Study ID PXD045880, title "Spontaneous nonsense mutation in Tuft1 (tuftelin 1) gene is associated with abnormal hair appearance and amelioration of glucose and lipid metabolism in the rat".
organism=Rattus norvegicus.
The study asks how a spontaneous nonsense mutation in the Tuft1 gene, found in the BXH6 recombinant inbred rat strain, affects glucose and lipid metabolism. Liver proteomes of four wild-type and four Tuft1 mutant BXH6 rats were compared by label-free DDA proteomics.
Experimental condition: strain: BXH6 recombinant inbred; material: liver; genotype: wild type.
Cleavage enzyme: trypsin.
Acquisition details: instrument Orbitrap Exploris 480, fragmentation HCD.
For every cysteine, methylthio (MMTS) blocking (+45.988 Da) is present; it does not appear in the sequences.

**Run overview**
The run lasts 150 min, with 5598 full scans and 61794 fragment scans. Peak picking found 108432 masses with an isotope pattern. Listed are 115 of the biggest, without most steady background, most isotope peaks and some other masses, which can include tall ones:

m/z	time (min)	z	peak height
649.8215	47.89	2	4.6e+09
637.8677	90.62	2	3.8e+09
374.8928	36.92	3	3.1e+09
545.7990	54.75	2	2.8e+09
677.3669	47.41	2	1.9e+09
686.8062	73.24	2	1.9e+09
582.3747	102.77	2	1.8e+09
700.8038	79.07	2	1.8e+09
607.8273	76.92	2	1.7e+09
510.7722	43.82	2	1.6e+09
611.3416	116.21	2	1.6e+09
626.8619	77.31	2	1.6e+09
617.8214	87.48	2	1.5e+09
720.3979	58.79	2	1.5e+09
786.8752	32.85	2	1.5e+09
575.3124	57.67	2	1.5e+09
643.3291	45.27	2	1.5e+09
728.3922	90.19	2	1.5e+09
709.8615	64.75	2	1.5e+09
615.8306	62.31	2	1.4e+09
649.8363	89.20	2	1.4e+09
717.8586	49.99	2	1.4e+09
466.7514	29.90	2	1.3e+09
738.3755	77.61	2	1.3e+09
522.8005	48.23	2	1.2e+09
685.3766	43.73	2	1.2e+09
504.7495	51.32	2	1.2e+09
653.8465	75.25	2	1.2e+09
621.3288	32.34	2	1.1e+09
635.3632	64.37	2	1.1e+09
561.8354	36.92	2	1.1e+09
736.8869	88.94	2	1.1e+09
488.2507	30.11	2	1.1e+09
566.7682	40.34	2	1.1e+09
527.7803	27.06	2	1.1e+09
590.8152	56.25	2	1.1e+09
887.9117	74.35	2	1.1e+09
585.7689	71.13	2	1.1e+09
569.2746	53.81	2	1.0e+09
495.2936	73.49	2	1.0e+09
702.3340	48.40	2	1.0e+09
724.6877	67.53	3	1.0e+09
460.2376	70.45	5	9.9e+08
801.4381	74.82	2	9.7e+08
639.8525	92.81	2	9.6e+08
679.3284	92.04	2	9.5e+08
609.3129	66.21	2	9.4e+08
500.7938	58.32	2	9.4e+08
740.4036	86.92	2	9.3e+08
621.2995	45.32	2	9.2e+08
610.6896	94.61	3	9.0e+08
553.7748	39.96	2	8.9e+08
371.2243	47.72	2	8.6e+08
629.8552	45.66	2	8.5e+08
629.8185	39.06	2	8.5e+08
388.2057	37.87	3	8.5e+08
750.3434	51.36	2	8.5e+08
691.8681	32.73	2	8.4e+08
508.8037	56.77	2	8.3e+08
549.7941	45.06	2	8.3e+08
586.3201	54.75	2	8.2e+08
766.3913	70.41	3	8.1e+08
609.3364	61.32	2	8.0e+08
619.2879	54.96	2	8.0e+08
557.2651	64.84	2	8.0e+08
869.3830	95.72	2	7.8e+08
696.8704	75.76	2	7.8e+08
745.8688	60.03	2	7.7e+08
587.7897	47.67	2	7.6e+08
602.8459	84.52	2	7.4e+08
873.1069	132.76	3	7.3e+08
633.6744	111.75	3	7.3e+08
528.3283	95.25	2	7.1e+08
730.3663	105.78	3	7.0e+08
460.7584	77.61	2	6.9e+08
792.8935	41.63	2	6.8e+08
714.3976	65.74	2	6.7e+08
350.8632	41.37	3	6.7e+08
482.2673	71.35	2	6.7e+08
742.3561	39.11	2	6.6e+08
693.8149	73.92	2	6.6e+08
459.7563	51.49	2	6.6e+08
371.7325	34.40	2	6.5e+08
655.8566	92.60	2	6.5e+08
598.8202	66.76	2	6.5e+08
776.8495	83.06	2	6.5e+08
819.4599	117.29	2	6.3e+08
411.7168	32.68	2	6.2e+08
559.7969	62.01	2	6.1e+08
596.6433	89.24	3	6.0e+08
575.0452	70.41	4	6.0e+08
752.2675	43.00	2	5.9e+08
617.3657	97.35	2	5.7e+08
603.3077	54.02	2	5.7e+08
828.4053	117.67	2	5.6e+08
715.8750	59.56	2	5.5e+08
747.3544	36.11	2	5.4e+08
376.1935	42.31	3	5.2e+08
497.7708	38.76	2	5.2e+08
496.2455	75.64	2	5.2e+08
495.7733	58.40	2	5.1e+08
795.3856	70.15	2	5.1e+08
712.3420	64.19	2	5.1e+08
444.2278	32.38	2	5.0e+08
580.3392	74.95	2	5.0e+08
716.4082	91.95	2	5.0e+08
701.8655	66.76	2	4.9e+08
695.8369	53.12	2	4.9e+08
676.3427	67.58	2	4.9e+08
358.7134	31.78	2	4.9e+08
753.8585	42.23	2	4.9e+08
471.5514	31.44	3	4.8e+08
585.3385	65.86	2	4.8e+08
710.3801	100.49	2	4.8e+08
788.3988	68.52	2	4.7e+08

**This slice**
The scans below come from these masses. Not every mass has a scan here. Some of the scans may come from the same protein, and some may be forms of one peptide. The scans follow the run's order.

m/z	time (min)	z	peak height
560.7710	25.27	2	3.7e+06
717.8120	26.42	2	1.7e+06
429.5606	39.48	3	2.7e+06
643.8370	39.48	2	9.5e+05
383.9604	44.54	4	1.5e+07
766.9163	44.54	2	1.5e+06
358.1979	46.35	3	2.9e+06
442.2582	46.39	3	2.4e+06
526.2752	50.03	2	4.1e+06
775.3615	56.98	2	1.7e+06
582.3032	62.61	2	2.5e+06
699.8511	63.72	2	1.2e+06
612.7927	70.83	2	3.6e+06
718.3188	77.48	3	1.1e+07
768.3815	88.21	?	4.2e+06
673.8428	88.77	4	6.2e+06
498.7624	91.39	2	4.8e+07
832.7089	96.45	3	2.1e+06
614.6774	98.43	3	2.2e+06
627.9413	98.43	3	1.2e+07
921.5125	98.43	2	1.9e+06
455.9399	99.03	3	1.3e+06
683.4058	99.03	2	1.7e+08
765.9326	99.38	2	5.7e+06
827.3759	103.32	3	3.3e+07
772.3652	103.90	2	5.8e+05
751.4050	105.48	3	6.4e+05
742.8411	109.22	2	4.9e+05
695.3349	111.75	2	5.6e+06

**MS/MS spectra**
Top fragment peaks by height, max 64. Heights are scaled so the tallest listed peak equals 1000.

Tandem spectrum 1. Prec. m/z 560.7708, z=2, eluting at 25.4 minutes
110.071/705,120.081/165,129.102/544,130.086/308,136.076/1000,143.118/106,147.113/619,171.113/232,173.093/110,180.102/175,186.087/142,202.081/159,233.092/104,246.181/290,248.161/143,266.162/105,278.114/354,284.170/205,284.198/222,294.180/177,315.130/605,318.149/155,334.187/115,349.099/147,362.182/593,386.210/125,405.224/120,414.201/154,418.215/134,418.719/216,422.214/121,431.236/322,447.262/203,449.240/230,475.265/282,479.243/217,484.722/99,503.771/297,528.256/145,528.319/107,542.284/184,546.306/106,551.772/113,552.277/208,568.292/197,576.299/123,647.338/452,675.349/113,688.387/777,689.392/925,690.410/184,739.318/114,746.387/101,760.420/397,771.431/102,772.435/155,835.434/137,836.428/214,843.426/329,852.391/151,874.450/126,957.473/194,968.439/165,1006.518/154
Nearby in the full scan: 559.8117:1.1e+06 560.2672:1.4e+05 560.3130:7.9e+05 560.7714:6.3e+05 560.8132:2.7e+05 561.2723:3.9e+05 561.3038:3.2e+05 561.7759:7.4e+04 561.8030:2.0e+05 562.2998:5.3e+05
Ions assigned: 136.076 [imm(Y)] | 110.071 [imm(H)] | 147.113 [y1+] | 129.102 [y1-H2O+] | 278.114 [b2+] | 843.426 [y6+] | 431.236 [y3+] | 130.086 [y1-NH3+] | 479.243 [y7++] | 568.292 [y4+] | 957.473 [y7+] | 294.180 [y2+] | 120.081 [imm(F)] | 422.214 [y6++] | 551.772 [p-H2O++]
Call: YNFQHHFK
Confidence: 99%

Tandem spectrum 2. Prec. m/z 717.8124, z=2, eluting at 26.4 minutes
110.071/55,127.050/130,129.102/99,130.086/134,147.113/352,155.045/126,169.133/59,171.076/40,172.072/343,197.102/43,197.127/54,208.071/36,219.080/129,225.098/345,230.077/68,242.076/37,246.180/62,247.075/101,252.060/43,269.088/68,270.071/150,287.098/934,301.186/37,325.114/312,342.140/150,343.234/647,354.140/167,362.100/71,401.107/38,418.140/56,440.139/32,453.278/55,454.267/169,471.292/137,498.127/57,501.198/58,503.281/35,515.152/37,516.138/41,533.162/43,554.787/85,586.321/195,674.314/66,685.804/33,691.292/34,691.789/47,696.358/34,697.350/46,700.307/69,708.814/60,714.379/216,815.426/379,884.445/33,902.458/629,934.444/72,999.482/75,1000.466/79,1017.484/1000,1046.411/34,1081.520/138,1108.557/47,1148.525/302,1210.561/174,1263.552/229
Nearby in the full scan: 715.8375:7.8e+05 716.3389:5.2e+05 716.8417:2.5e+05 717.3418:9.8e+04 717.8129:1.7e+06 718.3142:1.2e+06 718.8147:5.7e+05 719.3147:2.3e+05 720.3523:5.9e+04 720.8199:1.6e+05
Ions assigned: 1017.484 [y9+] | 287.098 [b3+] | 343.234 [y3+] | 902.458 [y8+] | 815.426 [y7+] | 147.113 [y1+] | 172.072 [b2+] | 1148.525 [y10+] | 1263.552 [y11+] | 714.379 [y6+] | 586.321 [y5+] | 454.267 [y4-NH3+] | 270.071 [b3-NH3+] | 471.292 [y4+] | 130.086 [y1-NH3+] | 219.080 [internal DM-CO] | 155.045 [b2-NH3+] | 247.075 [internal DM] | 129.102 [y1-H2O+] | 1000.466 [y9-NH3+] | 999.482 [y9-H2O+] | 362.100 [internal DMD] | 269.088 [b3-H2O+] | 230.077 [internal ND] | 246.180 [y2+] | 708.814 [p-H2O++] | 169.133 [internal PV-CO] | 418.140 [b4+] | 453.278 [y4-H2O+] | 197.127 [internal PV] | 697.350 [y6-NH3+] | 533.162 [b5+] | 516.138 [b5-NH3+] | 515.152 [b5-H2O+] | 884.445 [y8-H2O+]
Call: GNDMDSTQDQPVK
Confidence: 99%

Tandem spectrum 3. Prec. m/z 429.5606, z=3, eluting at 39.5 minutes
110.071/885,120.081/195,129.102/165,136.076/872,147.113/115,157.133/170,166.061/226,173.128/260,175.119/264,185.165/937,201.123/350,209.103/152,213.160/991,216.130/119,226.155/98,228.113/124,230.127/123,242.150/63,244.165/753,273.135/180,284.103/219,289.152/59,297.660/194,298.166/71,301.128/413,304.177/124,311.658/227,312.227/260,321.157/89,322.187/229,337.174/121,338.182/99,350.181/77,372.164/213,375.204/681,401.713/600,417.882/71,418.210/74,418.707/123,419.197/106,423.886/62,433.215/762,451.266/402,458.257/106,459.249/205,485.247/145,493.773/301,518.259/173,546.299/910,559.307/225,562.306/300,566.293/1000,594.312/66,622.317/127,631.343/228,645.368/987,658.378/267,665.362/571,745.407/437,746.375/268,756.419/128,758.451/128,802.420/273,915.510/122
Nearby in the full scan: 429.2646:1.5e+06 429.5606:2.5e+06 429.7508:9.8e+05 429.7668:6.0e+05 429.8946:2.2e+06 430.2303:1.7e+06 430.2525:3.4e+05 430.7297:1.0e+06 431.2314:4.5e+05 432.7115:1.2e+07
Ions assigned: 566.293 [y4+] | 110.071 [imm(H)] | 136.076 [imm(Y)] | 375.204 [y9+++] | 401.713 [y6++] | 665.362 [y5+] | 301.128 [b2+] | 451.266 [y3+] | 493.773 [y8++] | 562.306 [y9++] | 802.420 [y6+] | 175.119 [y1+] | 322.187 [internal HAI] | 311.658 [b5++] | 372.164 [b3+] | 459.249 [internal HAIH] | 273.135 [a2+] | 485.247 [b4+] | 622.317 [b5+] | 418.707 [b7++] | 915.510 [y7+] | 458.257 [y7++] | 338.182 [y2+] | 321.157 [y2-NH3+] | 594.312 [a5+] | 423.886 [p-NH3+++]
Call: YHAIHVDIYR
Confidence: 99%

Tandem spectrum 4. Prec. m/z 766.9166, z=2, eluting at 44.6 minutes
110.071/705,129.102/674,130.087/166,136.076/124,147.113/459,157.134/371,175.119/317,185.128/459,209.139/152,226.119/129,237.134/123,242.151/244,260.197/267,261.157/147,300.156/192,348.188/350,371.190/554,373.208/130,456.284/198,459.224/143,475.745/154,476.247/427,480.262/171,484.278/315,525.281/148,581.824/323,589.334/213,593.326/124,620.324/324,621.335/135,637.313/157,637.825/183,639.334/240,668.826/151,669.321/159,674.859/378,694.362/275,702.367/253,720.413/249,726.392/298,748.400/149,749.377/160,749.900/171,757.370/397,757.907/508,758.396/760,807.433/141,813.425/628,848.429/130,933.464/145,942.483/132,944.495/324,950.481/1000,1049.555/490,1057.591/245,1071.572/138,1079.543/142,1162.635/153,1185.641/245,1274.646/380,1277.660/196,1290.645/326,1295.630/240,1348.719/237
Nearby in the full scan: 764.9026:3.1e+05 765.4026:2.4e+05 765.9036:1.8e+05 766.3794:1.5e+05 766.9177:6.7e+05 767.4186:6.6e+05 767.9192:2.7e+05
Ions assigned: 950.481 [y8+] | 758.396 [p-NH3++] | 110.071 [imm(H)] | 129.102 [y1-H2O+] | 813.425 [y7+] | 371.190 [b4+] | 757.907 [p-H2O++] | 1049.555 [y9+] | 147.113 [y1+] | 185.128 [b2+] | 476.247 [y4+] | 674.859 [y12++] | 157.134 [a2+] | 348.188 [y3+] | 944.495 [b9+] | 581.824 [y10++] | 484.278 [b5+] | 726.392 [y6+] | 720.413 [b7+] | 1057.591 [b10+] | 1185.641 [b11+] | 242.151 [internal IQ] | 639.334 [y11++] | 1348.719 [y12+] | 589.334 [y5+] | 456.284 [a5+] | 1277.660 [y11+] | 300.156 [internal LAD] | 130.087 [y1-NH3+] | 475.745 [y8++] | 1162.635 [y10+] | 209.139 [internal VH-CO] | 525.281 [y9++] | 261.157 [y2+] | 933.464 [y8-NH3+] | 459.224 [y4-NH3+] | 807.433 [b8+] | 593.326 [b11++] | 237.134 [internal VH]
Call: ALADLVHSHIQSNK
Confidence: 99%

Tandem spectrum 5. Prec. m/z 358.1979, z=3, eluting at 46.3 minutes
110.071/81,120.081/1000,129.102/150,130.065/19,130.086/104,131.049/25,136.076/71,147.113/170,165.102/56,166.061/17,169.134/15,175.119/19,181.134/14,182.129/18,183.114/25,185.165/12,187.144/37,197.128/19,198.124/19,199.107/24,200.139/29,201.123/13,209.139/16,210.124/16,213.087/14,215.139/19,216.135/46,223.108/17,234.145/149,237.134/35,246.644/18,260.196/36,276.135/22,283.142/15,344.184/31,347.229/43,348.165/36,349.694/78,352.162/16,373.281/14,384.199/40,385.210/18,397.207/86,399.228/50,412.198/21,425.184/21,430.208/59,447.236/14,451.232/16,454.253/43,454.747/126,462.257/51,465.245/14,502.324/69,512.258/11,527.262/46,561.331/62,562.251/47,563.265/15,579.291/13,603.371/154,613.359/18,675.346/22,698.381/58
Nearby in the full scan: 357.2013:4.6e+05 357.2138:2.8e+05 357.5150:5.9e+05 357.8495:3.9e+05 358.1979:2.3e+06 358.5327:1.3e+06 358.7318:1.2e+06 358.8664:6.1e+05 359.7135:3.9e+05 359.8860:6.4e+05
Ions assigned: 120.081 [imm(F)] | 147.113 [y1+] | 129.102 [y1-H2O+] | 234.145 [y2+] | 454.747 [y8-NH3++] | 130.086 [y1-NH3+] | 110.071 [imm(H)] | 349.694 [y6++] | 561.331 [y5+] | 698.381 [y6+] | 462.257 [y4+] | 399.228 [y7++] | 216.135 [y2-H2O+] | 454.253 [y8-H2O++] | 347.229 [y3+] | 237.134 [internal VH] | 183.114 [internal IS-H2O] | 276.135 [b2+] | 352.162 [internal HVD] | 209.139 [internal VH-CO] | 451.232 [internal VHVD] | 465.245 [internal HVDI] | 201.123 [internal IS] | 512.258 [b4+]
Call: FQVHVDISK
Confidence: 99%

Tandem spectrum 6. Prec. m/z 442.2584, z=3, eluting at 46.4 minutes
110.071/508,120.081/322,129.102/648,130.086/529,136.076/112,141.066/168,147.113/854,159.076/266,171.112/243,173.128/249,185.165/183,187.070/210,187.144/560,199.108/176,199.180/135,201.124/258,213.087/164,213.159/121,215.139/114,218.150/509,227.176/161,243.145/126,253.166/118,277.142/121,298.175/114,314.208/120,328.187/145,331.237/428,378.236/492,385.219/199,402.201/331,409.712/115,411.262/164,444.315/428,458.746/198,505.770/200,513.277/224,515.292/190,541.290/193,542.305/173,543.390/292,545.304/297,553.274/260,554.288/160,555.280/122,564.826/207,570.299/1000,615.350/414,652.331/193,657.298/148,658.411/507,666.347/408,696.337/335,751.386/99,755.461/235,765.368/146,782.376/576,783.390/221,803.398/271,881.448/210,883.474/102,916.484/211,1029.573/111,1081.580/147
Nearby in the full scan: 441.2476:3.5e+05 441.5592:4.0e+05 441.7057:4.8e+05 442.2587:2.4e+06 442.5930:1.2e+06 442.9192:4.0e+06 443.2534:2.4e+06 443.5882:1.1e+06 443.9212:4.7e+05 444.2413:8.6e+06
Ions assigned: 570.299 [b5+] | 147.113 [y1+] | 129.102 [y1-H2O+] | 782.376 [b7+] | 130.086 [y1-NH3+] | 218.150 [y2+] | 658.411 [y6+] | 378.236 [y7++] | 331.237 [y3+] | 444.315 [y4+] | 545.304 [b10-H2O++] | 543.390 [y5+] | 553.274 [b5-NH3+] | 201.124 [y2-NH3+] | 755.461 [y7+] | 513.277 [b4+] | 881.448 [b8+] | 385.219 [b3+] | 185.165 [internal VL-CO] | 542.305 [a5+] | 213.087 [internal PD] | 227.176 [internal LL] | 328.187 [internal DVL] | 199.180 [internal LL-CO] | 277.142 [b5-NH3++] | 213.159 [internal VL] | 314.208 [y3-NH3+] | 253.166 [b2-NH3+]
Call: LRDQGPDVLLAK
Confidence: 99%

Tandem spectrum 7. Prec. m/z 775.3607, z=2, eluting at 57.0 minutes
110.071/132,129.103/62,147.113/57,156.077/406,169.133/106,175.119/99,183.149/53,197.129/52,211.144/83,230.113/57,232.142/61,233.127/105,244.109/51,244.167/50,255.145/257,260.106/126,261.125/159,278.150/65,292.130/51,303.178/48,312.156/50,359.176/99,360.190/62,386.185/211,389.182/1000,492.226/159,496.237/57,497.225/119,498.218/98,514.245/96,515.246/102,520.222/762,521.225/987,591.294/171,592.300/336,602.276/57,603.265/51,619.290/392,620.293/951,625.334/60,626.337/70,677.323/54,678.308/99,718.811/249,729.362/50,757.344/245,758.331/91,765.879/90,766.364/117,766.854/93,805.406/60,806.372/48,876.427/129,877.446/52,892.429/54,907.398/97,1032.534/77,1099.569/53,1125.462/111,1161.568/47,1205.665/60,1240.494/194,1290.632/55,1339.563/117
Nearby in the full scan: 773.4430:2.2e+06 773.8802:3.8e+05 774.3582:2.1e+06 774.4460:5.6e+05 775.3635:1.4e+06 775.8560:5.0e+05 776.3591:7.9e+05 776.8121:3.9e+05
Ions assigned: 718.811 [y12++] | 1240.494 [y10+] | 1339.563 [y11+] | 1125.462 [y9+] | 175.119 [y1+] | 907.398 [y7+] | 211.144 [b2+] | 183.149 [a2+] | 303.178 [y2+]
Call: IPVDSMTNEMEQR
Confidence: 90%

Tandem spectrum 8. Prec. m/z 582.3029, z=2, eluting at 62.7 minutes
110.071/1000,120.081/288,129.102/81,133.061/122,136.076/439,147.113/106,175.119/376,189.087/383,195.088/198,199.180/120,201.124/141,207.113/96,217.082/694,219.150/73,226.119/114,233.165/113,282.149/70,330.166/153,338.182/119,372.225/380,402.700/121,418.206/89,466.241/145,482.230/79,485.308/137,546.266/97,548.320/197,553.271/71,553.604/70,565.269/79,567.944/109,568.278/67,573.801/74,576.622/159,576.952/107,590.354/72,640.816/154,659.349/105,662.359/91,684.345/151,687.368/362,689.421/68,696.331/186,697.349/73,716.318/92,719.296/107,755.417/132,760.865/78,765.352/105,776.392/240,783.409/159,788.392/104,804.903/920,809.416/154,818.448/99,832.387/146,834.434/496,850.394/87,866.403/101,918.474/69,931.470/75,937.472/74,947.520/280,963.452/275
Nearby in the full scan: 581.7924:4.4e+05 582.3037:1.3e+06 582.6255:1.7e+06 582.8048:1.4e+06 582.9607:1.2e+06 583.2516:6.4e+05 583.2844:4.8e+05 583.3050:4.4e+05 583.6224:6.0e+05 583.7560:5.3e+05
Ions assigned: 217.082 [b2+] | 834.434 [y7+] | 189.087 [a2+] | 372.225 [y3+] | 687.368 [y6+] | 120.081 [imm(F)] | 947.520 [y8+] | 330.166 [b3+] | 485.308 [y4+] | 147.113 [y1+] | 129.102 [y1-H2O+]
Call: SELFSDLPQK
Confidence: 99%

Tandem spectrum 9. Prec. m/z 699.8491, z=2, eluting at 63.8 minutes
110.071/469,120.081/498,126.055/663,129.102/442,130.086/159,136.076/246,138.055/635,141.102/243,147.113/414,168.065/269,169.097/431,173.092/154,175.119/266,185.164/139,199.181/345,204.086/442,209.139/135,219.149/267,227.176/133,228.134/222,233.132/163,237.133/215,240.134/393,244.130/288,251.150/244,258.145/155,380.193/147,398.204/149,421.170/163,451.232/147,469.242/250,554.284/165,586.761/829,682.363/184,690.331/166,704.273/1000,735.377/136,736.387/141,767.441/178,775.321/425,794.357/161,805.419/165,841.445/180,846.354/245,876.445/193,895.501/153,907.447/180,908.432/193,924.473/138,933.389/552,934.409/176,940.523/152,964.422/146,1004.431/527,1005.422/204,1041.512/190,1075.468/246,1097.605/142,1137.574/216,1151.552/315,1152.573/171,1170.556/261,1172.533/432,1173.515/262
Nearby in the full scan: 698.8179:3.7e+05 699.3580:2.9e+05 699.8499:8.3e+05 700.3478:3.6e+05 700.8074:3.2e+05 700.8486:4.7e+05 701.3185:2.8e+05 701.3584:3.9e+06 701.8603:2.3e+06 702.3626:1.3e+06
Ions assigned: 704.273 [y6+] | 586.761 [y12++] | 933.389 [y9+] | 1004.431 [y10+] | 1172.533 [y12+] | 775.321 [y7+] | 240.134 [internal PAA] | 199.181 [a2+] | 175.119 [y1+] | 469.242 [internal PAASAA] | 1075.468 [y11+] | 846.354 [y8+] | 421.170 [y3+] | 398.204 [internal PAASA] | 227.176 [b2+]
Call: LLPAASAAPGEPCR
Confidence: 99%

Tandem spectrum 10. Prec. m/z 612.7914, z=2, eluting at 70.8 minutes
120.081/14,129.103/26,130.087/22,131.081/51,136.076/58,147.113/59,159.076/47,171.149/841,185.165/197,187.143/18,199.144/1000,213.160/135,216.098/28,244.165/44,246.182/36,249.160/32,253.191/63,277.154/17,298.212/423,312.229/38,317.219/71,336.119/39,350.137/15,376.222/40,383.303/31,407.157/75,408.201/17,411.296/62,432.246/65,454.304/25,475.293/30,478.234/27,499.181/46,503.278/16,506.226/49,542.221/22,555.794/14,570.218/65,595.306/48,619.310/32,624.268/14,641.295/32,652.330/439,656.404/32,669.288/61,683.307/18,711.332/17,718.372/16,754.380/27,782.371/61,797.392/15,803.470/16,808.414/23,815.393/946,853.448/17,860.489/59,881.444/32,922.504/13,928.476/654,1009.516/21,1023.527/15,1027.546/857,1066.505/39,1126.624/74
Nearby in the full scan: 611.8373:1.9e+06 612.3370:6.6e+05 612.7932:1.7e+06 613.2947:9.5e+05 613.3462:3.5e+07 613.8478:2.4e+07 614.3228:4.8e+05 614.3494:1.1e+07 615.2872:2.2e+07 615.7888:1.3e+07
Ions assigned: 860.489 [y8+] | 147.113 [y1+] | 131.081 [a2+] | 159.076 [b2+] | 244.165 [y2+] | 1066.505 [y10+] | 656.404 [y6+] | 216.098 [b3+] | 129.103 [y1-H2O+] | 454.304 [y4+] | 130.087 [y1-NH3+] | 803.470 [y7+] | 120.081 [imm(F)]
Call: SAGCGFTTPLPK
Confidence: 90%
Likely interfering peptide: VVVLYGYDAVK, 2+, precursor 613.35. Ions: 199.144 [b2+] | 246.182 [y2+] | 298.212 [b3+] | 317.219 [y3+] | 411.296 [b4+] | 432.246 [y4+] | 595.306 [y5+] | 652.330 [y6+] | 815.393 [y7+] | 928.476 [y8+] | 1027.546 [y9+]

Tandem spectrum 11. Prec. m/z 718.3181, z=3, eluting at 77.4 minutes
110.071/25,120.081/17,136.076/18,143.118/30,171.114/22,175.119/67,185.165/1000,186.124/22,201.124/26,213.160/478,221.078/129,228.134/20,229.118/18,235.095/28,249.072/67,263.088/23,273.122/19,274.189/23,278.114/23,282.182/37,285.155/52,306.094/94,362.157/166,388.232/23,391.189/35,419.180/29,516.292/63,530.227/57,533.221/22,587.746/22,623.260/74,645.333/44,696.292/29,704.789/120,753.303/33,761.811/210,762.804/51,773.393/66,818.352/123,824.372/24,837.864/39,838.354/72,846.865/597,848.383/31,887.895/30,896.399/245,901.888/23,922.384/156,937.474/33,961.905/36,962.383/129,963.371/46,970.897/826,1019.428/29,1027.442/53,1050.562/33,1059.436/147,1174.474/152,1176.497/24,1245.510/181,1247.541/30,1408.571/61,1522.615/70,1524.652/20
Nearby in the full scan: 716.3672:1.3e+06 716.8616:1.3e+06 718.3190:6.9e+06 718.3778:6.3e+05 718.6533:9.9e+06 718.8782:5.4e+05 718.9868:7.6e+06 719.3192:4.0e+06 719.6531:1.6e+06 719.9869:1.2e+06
Ions assigned: 185.165 [a2+] | 970.897 [y16++] | 846.865 [y14++] | 213.160 [b2+] | 896.399 [y15++] | 761.811 [y12++] | 1245.510 [y10+] | 362.157 [b3+] | 922.384 [y7+] | 1174.474 [y9+] | 1059.436 [y8+] | 962.383 [y16-NH3++] | 221.078 [internal CV-CO] | 818.352 [y13++] | 704.789 [y11++] | 306.094 [internal CVG] | 623.260 [y10++] | 838.354 [y14-NH3++] | 1522.615 [y12+] | 175.119 [y1+] | 249.072 [internal CV] | 773.393 [y6+] | 516.292 [y4+] | 1408.571 [y11+] | 530.227 [y8++] | 1027.442 [y17++] | 285.155 [internal GLN] | 645.333 [y5+] | 837.864 [y14-H2O++] | 753.303 [y12-NH3++] | 143.118 [internal GL-CO] | 887.895 [y15-NH3++] | 419.180 [internal ICVG] | 235.095 [internal IC-CO] | 110.071 [imm(H)] | 388.232 [y3+] | 274.189 [y2+] | 278.114 [internal NY] | 263.088 [internal IC] | 587.746 [y9++] | 171.114 [internal GL] | 228.134 [internal LN] | 136.076 [imm(Y)]
Call: VICVGLNYADHCQEQNVR
Confidence: 99%

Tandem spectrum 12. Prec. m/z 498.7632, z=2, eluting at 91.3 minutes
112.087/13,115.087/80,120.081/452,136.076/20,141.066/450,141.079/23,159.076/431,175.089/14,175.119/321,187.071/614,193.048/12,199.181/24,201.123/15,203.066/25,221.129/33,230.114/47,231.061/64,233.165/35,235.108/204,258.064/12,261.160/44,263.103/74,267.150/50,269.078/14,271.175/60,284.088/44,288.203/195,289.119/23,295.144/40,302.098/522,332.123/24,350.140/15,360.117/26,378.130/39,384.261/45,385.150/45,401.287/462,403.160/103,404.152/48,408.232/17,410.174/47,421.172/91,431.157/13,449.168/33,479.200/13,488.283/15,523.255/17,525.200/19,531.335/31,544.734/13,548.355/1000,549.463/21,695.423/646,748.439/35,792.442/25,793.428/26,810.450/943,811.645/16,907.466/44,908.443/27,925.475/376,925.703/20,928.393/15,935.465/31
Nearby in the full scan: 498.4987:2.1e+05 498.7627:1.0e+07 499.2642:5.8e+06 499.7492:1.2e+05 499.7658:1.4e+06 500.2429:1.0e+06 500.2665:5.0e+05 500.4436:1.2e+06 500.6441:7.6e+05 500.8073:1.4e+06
Ions assigned: 548.355 [y4+] | 810.450 [y6+] | 695.423 [y5+] | 187.071 [b2+] | 302.098 [b3+] | 401.287 [y3+] | 120.081 [imm(F)] | 159.076 [a2+] | 925.475 [y7+] | 175.119 [y1+] | 235.108 [internal DF-CO] | 288.203 [y2+] | 421.172 [a4+] | 263.103 [internal DF] | 231.061 [internal DD] | 271.175 [y2-NH3+] | 267.150 [internal FF-CO] | 410.174 [internal DFF] | 384.261 [y3-NH3+] | 907.466 [y7-H2O+] | 284.088 [b3-H2O+] | 261.160 [internal FL] | 295.144 [internal FF] | 378.130 [internal DDF] | 233.165 [internal FL-CO] | 449.168 [b4+] | 908.443 [y7-NH3+] | 793.428 [y6-NH3+] | 792.442 [y6-H2O+] | 203.066 [internal DD-CO] | 525.200 [internal DDFF] | 523.255 [internal DFFL] | 431.157 [b4-H2O+] | 112.087 [imm(R-NH3)]
Call: ADDFFLLR
Confidence: 99%

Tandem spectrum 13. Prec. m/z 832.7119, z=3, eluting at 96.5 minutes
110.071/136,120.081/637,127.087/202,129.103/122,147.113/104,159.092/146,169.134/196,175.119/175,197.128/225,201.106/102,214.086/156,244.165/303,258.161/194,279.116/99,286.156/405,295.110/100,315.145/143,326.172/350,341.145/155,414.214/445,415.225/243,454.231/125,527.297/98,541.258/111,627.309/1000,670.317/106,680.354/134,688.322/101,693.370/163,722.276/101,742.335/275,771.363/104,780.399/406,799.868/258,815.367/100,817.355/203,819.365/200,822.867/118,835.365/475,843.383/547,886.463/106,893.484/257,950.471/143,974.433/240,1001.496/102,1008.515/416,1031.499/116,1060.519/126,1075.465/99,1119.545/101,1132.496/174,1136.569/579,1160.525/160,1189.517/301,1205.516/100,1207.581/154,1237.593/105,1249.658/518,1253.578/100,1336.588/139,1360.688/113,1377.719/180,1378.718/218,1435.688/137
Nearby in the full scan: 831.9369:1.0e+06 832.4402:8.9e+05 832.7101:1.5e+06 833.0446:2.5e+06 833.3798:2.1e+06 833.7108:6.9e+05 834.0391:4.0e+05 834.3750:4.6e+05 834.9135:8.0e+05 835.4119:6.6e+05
Ions assigned: 627.309 [y6+] | 120.081 [imm(F)] | 843.383 [y8+] | 835.365 [b7+] | 326.172 [internal PVE] | 244.165 [y2+] | 1189.517 [y12+] | 742.335 [y7+] | 415.225 [y4+] | 974.433 [y9+] | 817.355 [b7-H2O+] | 1132.496 [y11+] | 1160.525 [b10+] | 341.145 [internal PDQ] | 1336.588 [y13+] | 454.231 [internal PDQL] | 129.103 [y1-H2O+] | 822.867 [y16-NH3++] | 1031.499 [b9+] | 771.363 [b7-CH4SO+] | 147.113 [y1+] | 722.276 [b6+] | 295.110 [b2+] | 1075.465 [y10+]
Call: FM[Oxidation]SPDQLPVEFGGTMTDPDGNPK
Confidence: 99%

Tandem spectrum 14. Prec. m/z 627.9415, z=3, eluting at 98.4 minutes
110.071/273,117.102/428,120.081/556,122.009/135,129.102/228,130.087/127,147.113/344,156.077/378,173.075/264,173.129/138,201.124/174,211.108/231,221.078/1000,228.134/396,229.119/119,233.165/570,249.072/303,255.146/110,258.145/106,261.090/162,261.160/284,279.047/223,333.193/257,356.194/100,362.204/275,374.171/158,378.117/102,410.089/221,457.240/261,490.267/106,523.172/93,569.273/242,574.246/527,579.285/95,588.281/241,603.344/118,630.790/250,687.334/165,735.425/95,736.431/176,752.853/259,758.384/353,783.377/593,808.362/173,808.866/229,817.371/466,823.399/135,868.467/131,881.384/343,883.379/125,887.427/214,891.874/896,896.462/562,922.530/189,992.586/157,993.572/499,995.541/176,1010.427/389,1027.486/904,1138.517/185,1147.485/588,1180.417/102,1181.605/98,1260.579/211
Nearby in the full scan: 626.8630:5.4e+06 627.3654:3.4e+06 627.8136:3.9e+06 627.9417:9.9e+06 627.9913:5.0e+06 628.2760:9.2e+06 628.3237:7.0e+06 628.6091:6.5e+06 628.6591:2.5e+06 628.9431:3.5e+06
Ions assigned: 221.078 [a2+] | 891.874 [y14++] | 1147.485 [y9+] | 574.246 [y9++] | 817.371 [y13++] | 1010.427 [y8+] | 147.113 [y1+] | 881.384 [y7+] | 249.072 [b2+] | 362.204 [y3+] | 110.071 [imm(H)] | 457.240 [internal LQSQ] | 752.853 [y12++] | 630.790 [y10++] | 808.866 [y13-NH3++] | 129.102 [y1-H2O+] | 279.047 [internal CE] | 410.089 [internal CEM] | 1260.579 [y10+] | 808.362 [y13-H2O++] | 687.334 [y11++] | 261.090 [internal EM] | 130.087 [y1-NH3+] | 603.344 [y5+] | 258.145 [y2-NH3+] | 490.267 [y4+] | 378.117 [b3+] | 523.172 [internal CEML]
Call: VCEMLLHECELQSQK
Confidence: 99%

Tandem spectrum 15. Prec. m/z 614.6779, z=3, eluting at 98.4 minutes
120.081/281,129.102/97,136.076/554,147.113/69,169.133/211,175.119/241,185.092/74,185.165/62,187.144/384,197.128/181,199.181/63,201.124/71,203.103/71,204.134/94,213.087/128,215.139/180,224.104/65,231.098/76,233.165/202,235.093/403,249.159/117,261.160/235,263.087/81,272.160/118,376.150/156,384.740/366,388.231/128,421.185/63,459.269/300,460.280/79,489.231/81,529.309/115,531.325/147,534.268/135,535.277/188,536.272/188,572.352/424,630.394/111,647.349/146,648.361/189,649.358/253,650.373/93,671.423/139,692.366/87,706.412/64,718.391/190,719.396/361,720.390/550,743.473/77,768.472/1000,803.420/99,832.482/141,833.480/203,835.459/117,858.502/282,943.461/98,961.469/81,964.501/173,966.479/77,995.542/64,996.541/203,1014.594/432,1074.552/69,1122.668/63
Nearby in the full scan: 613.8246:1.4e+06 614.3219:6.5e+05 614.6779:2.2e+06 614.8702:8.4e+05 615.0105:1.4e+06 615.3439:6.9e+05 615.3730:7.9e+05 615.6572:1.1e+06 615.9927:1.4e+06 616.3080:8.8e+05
Ions assigned: 768.472 [y8+] | 572.352 [y6+] | 384.740 [y8++] | 459.269 [y5+] | 120.081 [imm(F)] | 175.119 [y1+] | 261.160 [b2+] | 233.165 [a2+] | 671.423 [y7+] | 388.231 [y4+] | 943.461 [b10-H2O+] | 961.469 [b10+] | 1074.552 [b11+] | 1122.668 [y12+]
Call: LFVSEGSPGSLPVLAAAAR
Confidence: 99%
Likely interfering peptide: TLGVDLVALATR, 2+, precursor 614.87. Ions: 215.139 [b2+] | 272.160 [b3+] | 531.325 [y5+] | 630.394 [y6+] | 858.502 [y8+] | 1014.594 [y10+]

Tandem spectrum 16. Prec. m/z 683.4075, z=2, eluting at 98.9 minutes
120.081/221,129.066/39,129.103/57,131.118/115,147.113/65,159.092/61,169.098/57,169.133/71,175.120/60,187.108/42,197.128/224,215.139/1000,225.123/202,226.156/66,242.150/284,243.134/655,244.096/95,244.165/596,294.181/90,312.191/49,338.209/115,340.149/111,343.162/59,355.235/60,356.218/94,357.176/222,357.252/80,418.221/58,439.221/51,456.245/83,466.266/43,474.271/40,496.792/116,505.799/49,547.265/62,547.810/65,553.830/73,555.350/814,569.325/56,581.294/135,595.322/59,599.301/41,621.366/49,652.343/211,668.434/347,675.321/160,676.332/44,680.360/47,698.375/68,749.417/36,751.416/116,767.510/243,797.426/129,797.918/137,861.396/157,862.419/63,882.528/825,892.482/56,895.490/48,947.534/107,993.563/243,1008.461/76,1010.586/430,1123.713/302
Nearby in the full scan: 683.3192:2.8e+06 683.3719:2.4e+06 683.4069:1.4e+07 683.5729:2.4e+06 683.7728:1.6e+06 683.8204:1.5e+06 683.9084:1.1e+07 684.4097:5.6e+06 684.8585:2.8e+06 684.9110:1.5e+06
Ions assigned: 215.139 [a2+] | 882.528 [y8+] | 555.350 [y5+] | 243.134 [b2+] | 244.165 [y2+] | 1010.586 [y9+] | 668.434 [y6+] | 242.150 [internal LQ] | 993.563 [y9-NH3+] | 767.510 [y7+] | 357.176 [internal LQD] | 225.123 [b2-H2O+] | 581.294 [b5-H2O+] | 496.792 [y9-H2O++] | 338.209 [b3-H2O+] | 356.218 [b3+] | 294.181 [internal LPT-H2O] | 456.245 [internal LQDV] | 357.252 [y3+] | 553.830 [y10-NH3++] | 698.375 [b6+] | 226.156 [y2-H2O+] | 147.113 [y1+] | 355.235 [internal ILQ] | 343.162 [internal QDV] | 129.103 [y1-H2O+] | 505.799 [y9++] | 312.191 [internal LPT] | 680.360 [b6-H2O+] | 466.266 [b4-H2O+] | 599.301 [b5+]
Call: EILQDVLPTLPK
Confidence: 99%

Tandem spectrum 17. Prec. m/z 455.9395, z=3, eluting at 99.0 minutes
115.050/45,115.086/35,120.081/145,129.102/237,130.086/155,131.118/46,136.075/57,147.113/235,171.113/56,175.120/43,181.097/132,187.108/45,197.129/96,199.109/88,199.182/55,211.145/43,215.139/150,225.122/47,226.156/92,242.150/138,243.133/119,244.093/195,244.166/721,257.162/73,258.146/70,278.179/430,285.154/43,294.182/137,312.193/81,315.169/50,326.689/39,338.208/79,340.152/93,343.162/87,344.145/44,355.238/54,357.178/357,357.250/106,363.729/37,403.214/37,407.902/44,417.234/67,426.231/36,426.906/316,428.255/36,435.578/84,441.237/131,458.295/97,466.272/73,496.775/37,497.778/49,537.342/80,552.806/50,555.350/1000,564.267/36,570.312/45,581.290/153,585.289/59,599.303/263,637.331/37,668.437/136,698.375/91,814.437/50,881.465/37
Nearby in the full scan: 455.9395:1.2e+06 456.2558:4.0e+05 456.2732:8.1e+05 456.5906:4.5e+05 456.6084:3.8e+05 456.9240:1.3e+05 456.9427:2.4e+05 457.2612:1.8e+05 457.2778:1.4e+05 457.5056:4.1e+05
Same neutral mass as scan 16, at another charge and at about the same time. Recurring here: that scan's b2+, b5+, b6+, y1+, y2+, y3+, y5+ and y6+.
Ions assigned: 555.350 [y5+] | 244.166 [y2+] | 278.179 [y5++] | 357.178 [internal LQD] | 599.303 [b5+] | 129.102 [y1-H2O+] | 147.113 [y1+] | 244.093 [internal QD] | 130.086 [y1-NH3+] | 581.290 [b5-H2O+] | 215.139 [a2+] | 242.150 [internal LQ] | 294.182 [internal LPT-H2O] | 668.437 [y6+] | 181.097 [internal PT-H2O] | 243.133 [b2+] | 357.250 [y3+] | 458.295 [y4+] | 226.156 [y2-H2O+] | 698.375 [b6+] | 199.109 [internal PT] | 343.162 [internal QDV] | 312.193 [internal LPT] | 537.342 [y5-H2O+] | 338.208 [b3-H2O+] | 466.272 [b4-H2O+] | 171.113 [internal PT-CO] | 225.122 [b2-H2O+] | 211.145 [internal LP]
Call: EILQDVLPTLPK
Confidence: 99%

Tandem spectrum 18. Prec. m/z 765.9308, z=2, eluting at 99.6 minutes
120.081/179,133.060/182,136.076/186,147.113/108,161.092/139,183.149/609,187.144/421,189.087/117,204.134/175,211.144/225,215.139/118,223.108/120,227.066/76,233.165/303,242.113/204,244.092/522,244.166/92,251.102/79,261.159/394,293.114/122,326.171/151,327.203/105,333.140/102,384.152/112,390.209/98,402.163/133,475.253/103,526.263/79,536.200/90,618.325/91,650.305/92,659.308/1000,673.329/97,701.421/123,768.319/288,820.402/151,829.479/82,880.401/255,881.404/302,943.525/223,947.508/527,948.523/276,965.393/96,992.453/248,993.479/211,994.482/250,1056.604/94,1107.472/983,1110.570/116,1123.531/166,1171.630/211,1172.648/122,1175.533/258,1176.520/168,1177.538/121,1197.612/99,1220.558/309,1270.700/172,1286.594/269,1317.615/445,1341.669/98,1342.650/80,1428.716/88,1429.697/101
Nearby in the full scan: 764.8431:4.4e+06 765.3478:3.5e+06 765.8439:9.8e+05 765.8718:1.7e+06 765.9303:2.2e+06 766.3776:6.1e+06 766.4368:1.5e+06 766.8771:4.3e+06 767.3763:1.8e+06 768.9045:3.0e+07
Ions assigned: 261.159 [b2+] | 233.165 [a2+] | 943.525 [y9+] | 1171.630 [y11+] | 120.081 [imm(F)] | 204.134 [y2+] | 1270.700 [y12+] | 701.421 [y7+] | 147.113 [y1+] | 475.253 [b4+] | 1056.604 [y10+] | 829.479 [y8+]
Call: LFVDINQGLEVVGK
Confidence: 99%
Likely interfering peptide: DQYELLCLDNTR, 2+, precursor 764.85. Ions: 244.092 [b2+] | 390.209 [y3+] | 536.200 [b4+] | 880.401 [y7+] | 993.479 [y8+]

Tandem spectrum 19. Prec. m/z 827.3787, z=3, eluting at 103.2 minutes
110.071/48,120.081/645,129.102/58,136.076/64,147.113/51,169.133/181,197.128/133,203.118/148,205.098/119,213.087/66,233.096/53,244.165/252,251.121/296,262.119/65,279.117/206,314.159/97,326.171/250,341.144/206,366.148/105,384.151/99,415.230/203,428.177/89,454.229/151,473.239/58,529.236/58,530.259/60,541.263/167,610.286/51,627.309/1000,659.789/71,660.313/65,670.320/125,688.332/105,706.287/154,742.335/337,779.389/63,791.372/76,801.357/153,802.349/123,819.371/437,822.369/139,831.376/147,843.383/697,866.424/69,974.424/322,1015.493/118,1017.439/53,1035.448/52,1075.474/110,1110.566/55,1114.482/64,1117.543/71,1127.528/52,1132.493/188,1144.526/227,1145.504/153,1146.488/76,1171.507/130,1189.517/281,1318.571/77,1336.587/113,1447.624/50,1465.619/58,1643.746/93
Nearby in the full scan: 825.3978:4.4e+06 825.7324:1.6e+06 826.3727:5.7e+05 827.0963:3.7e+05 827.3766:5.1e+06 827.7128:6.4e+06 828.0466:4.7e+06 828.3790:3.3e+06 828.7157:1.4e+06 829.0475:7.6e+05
Compared with scan 13, the neutral mass is about 16.00 Da lighter. The peaks in common include that scan's y6+, y7+, y8+, y9+, y10+, y11+, y12+ and y13+. Moved by the same mass: scan 13's b2+ to 279.117, b6+ to 706.287, b7+ to 819.371, b9+ to 1015.493, b10+ to 1144.526.
Ions assigned: 627.309 [y6+] | 843.383 [y8+] | 120.081 [imm(F)] | 819.371 [b7+] | 742.335 [y7+] | 974.424 [y9+] | 251.121 [a2+] | 1189.517 [y12+] | 244.165 [y2+] | 326.171 [internal PVE] | 1144.526 [b10+] | 341.144 [internal PDQ] | 279.117 [b2+] | 415.230 [y4+] | 1132.493 [y11+] | 169.133 [internal PV-CO] | 706.287 [b6+] | 801.357 [b7-H2O+] | 454.229 [internal PDQL] | 831.376 [y16++] | 822.369 [y16-H2O++] | 197.128 [internal PV] | 1171.507 [y12-H2O+] | 802.349 [b7-NH3+] | 205.098 [internal FG] | 1015.493 [b9+] | 1336.587 [y13+] | 1075.474 [y10+] | 366.148 [b3+] | 384.151 [internal PDGN] | 314.159 [y6++] | 1643.746 [y16-H2O+] | 428.177 [internal SPDQ] | 1318.571 [y13-H2O+] | 791.372 [a7+] | 659.789 [y13-H2O++] | 213.087 [internal PD] | 262.119 [internal FGG] | 1114.482 [y11-H2O+] | 530.259 [y5+] | 1465.619 [y14+] | 473.239 [internal PVEF] | 129.102 [y1-H2O+] | 529.236 [y10-H2O++] | 233.096 [internal TM] | 147.113 [y1+] | 610.286 [y6-NH3+] | 1447.624 [y14-H2O+]
Call: FMSPDQLPVEFGGTMTDPDGNPK
Confidence: 99%

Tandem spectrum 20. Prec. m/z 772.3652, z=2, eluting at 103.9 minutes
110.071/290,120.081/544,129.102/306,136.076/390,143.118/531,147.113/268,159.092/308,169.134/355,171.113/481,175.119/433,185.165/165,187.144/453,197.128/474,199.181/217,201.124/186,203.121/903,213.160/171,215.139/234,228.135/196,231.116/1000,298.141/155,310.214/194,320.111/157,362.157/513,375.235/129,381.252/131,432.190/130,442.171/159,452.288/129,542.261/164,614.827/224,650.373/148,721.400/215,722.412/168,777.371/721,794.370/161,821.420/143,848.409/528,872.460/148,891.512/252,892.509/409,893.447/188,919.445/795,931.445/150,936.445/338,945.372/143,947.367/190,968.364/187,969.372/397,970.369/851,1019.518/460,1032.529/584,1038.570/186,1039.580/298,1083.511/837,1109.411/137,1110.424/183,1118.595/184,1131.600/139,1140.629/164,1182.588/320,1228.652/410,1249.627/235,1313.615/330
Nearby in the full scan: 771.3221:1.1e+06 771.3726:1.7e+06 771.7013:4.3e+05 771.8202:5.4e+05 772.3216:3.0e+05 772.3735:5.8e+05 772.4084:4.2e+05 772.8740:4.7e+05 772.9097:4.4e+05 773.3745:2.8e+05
Ions assigned: 231.116 [b2+] | 203.121 [a2+] | 1083.511 [y9+] | 120.081 [imm(F)] | 362.157 [b3+] | 1019.518 [y9-CH4SO+] | 175.119 [y1+] | 936.445 [y8+] | 1313.615 [y11+] | 1182.588 [y10+] | 1249.627 [y11-CH4SO+] | 542.261 [y9++] | 821.420 [y7+] | 375.235 [y3+]
Call: MVMVFDM[Oxidation]EGLSLR
Confidence: 90%

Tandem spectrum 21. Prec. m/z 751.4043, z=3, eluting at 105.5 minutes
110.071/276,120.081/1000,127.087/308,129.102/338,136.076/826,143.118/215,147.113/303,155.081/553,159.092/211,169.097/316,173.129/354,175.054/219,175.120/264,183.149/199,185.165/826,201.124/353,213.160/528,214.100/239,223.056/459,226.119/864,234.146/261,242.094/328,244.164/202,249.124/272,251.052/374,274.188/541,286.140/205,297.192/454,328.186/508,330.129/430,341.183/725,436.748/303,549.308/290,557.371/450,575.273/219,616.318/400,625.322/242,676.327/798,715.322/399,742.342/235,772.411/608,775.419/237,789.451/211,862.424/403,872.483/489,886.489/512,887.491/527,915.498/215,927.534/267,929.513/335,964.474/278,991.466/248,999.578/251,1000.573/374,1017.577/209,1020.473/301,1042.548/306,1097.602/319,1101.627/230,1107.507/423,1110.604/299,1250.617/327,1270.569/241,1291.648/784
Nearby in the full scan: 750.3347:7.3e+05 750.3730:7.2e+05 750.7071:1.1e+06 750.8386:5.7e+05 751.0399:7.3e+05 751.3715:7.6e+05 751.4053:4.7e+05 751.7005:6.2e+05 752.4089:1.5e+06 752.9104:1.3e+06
Ions assigned: 185.165 [a2+] | 213.160 [b2+] | 328.186 [b3+] | 872.483 [y8+] | 129.102 [y1-H2O+] | 929.513 [y9+] | 1097.602 [y11+] | 436.748 [y8++] | 147.113 [y1+] | 549.308 [y11++] | 244.164 [y2+]
Call: VLDLPSLSSQDPAGPSLAM[Oxidation]LPK
Confidence: 90%

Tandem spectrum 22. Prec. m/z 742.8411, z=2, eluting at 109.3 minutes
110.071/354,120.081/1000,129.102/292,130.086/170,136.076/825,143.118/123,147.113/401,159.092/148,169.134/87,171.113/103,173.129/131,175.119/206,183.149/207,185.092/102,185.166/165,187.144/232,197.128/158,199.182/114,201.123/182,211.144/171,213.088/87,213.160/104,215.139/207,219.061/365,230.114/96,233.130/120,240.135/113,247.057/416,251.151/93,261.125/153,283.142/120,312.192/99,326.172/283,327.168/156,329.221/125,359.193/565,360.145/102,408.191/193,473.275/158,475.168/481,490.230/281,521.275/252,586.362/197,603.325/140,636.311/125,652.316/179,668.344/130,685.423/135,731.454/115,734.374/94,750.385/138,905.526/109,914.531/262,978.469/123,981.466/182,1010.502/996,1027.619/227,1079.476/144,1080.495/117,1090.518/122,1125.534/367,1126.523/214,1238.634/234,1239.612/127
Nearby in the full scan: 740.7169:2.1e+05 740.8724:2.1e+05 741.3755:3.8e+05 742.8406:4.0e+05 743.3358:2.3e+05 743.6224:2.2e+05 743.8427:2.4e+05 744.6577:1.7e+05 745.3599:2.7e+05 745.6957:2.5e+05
Ions assigned: 120.081 [imm(F)] | 1010.502 [y8+] | 136.076 [imm(Y)] | 359.193 [y3+] | 475.168 [b4+] | 247.057 [b2+] | 147.113 [y1+] | 1125.534 [y9+] | 219.061 [a2+] | 129.102 [y1-H2O+] | 326.172 [internal PLD] | 490.230 [y4+] | 521.275 [internal PYFI] | 1238.634 [y10+] | 183.149 [internal PL-CO] | 408.191 [internal PYF] | 652.316 [internal PYFIM] | 211.144 [internal PL] | 130.086 [y1-NH3+] | 261.125 [internal PY] | 603.325 [y5+] | 750.385 [y6+] | 668.344 [y11++] | 233.130 [internal PY-CO] | 360.145 [b3+] | 185.092 [internal DP-CO] | 213.088 [internal DP]
Call: CPLDPYFIMPDK
Confidence: 99%

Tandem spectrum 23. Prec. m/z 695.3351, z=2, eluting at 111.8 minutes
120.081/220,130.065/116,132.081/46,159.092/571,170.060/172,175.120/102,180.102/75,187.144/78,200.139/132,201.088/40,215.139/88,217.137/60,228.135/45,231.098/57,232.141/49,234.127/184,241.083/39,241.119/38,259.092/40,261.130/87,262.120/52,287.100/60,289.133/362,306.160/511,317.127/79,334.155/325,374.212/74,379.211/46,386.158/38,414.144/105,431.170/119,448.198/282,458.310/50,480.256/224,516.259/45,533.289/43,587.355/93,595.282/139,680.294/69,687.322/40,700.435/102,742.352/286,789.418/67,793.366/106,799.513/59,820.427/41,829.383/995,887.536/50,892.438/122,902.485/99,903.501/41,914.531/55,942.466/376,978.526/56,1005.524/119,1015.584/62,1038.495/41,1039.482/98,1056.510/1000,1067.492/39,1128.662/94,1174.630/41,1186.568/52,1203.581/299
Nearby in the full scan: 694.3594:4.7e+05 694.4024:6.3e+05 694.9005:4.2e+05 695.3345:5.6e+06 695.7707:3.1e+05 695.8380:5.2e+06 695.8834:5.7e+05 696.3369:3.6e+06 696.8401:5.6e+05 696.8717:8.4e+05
Ions assigned: 1056.510 [y9+] | 829.383 [y7+] | 159.092 [imm(W)] | 306.160 [a2+] | 942.466 [y8+] | 334.155 [b2+] | 1203.581 [y10+] | 742.352 [y6+] | 448.198 [b3+] | 480.256 [y4+] | 120.081 [imm(F)] | 595.282 [y5+] | 200.139 [internal NI-CO] | 431.170 [b3-NH3+] | 175.120 [y1+] | 1039.482 [y9-NH3+] | 262.120 [internal FN] | 232.141 [y2+] | 379.211 [y3+] | 228.135 [internal NI] | 1038.495 [y9-H2O+]
Call: WFNISFDTFGR
Confidence: 99%
Likely interfering peptide: GNDVLVIECNLR, 2+, precursor 695.85. Ions: 287.100 [b3+] | 793.366 [y6+] | 892.438 [y7+] | 1005.524 [y8+]

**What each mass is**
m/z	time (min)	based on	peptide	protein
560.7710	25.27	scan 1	YNFQHHFK	Itih4
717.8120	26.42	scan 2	GNDMDSTQDQPVK	Nmt1
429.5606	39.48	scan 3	YHAIHVDIYR	Mars1
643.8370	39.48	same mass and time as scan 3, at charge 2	YHAIHVDIYR	Mars1
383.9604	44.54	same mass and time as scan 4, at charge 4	ALADLVHSHIQSNK	Fech
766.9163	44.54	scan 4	ALADLVHSHIQSNK	Fech
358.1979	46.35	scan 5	FQVHVDISK	Nmi
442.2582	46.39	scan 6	LRDQGPDVLLAK	Itih4
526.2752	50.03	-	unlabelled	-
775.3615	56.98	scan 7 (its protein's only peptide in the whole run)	IPVDSMTNEMEQR	Ints7 (rests on one peptide)
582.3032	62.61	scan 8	SELFSDLPQK	Rars2
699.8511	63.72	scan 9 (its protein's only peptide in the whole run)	LLPAASAAPGEPCR	Nbn (rests on one peptide)
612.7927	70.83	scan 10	SAGCGFTTPLPK	Enpp3
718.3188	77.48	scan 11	VICVGLNYADHCQEQNVR	Fahd2a
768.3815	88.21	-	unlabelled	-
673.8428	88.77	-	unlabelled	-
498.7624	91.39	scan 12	ADDFFLLR	Sec14l4
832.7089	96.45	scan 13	FM[Oxidation]SPDQLPVEFGGTMTDPDGNPK	Sec14l4
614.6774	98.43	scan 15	LFVSEGSPGSLPVLAAAAR	Mars1
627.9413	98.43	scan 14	VCEMLLHECELQSQK	Sec14l4
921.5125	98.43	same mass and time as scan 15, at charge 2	LFVSEGSPGSLPVLAAAAR	Mars1
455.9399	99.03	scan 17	EILQDVLPTLPK	Sec14l4
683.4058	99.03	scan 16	EILQDVLPTLPK	Sec14l4
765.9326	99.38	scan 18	LFVDINQGLEVVGK	Itih4
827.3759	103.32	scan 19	FMSPDQLPVEFGGTMTDPDGNPK	Sec14l4
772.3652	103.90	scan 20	MVMVFDM[Oxidation]EGLSLR	Sec14l4
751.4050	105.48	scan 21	VLDLPSLSSQDPAGPSLAM[Oxidation]LPK	Itih4
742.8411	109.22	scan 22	CPLDPYFIMPDK	Mcm5
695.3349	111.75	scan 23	WFNISFDTFGR	Mars1

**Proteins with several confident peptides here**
- Scans 1, 6, 18 and 21: 4 peptides of Inter alpha-trypsin inhibitor, heavy chain 4 (Itih4, F7EYF5). These scans cover residues 480-487, 497-508, 700-721 and 769-782 of its 933 residues.
- Scans 3, 15 and 23: 3 peptides of Methionine--tRNA ligase, cytoplasmic (Mars1, D3Z941). These scans cover residues 3-21 and 338-358 of its 979 residues.
- Scans 12, 13, 14, 16, 17, 19 and 20: 5 peptides of SEC14-like lipid binding 4 (Sec14l4, D3ZUU8). These scans cover residues 21-40, 127-141, 149-161 and 231-253 of its 412 residues.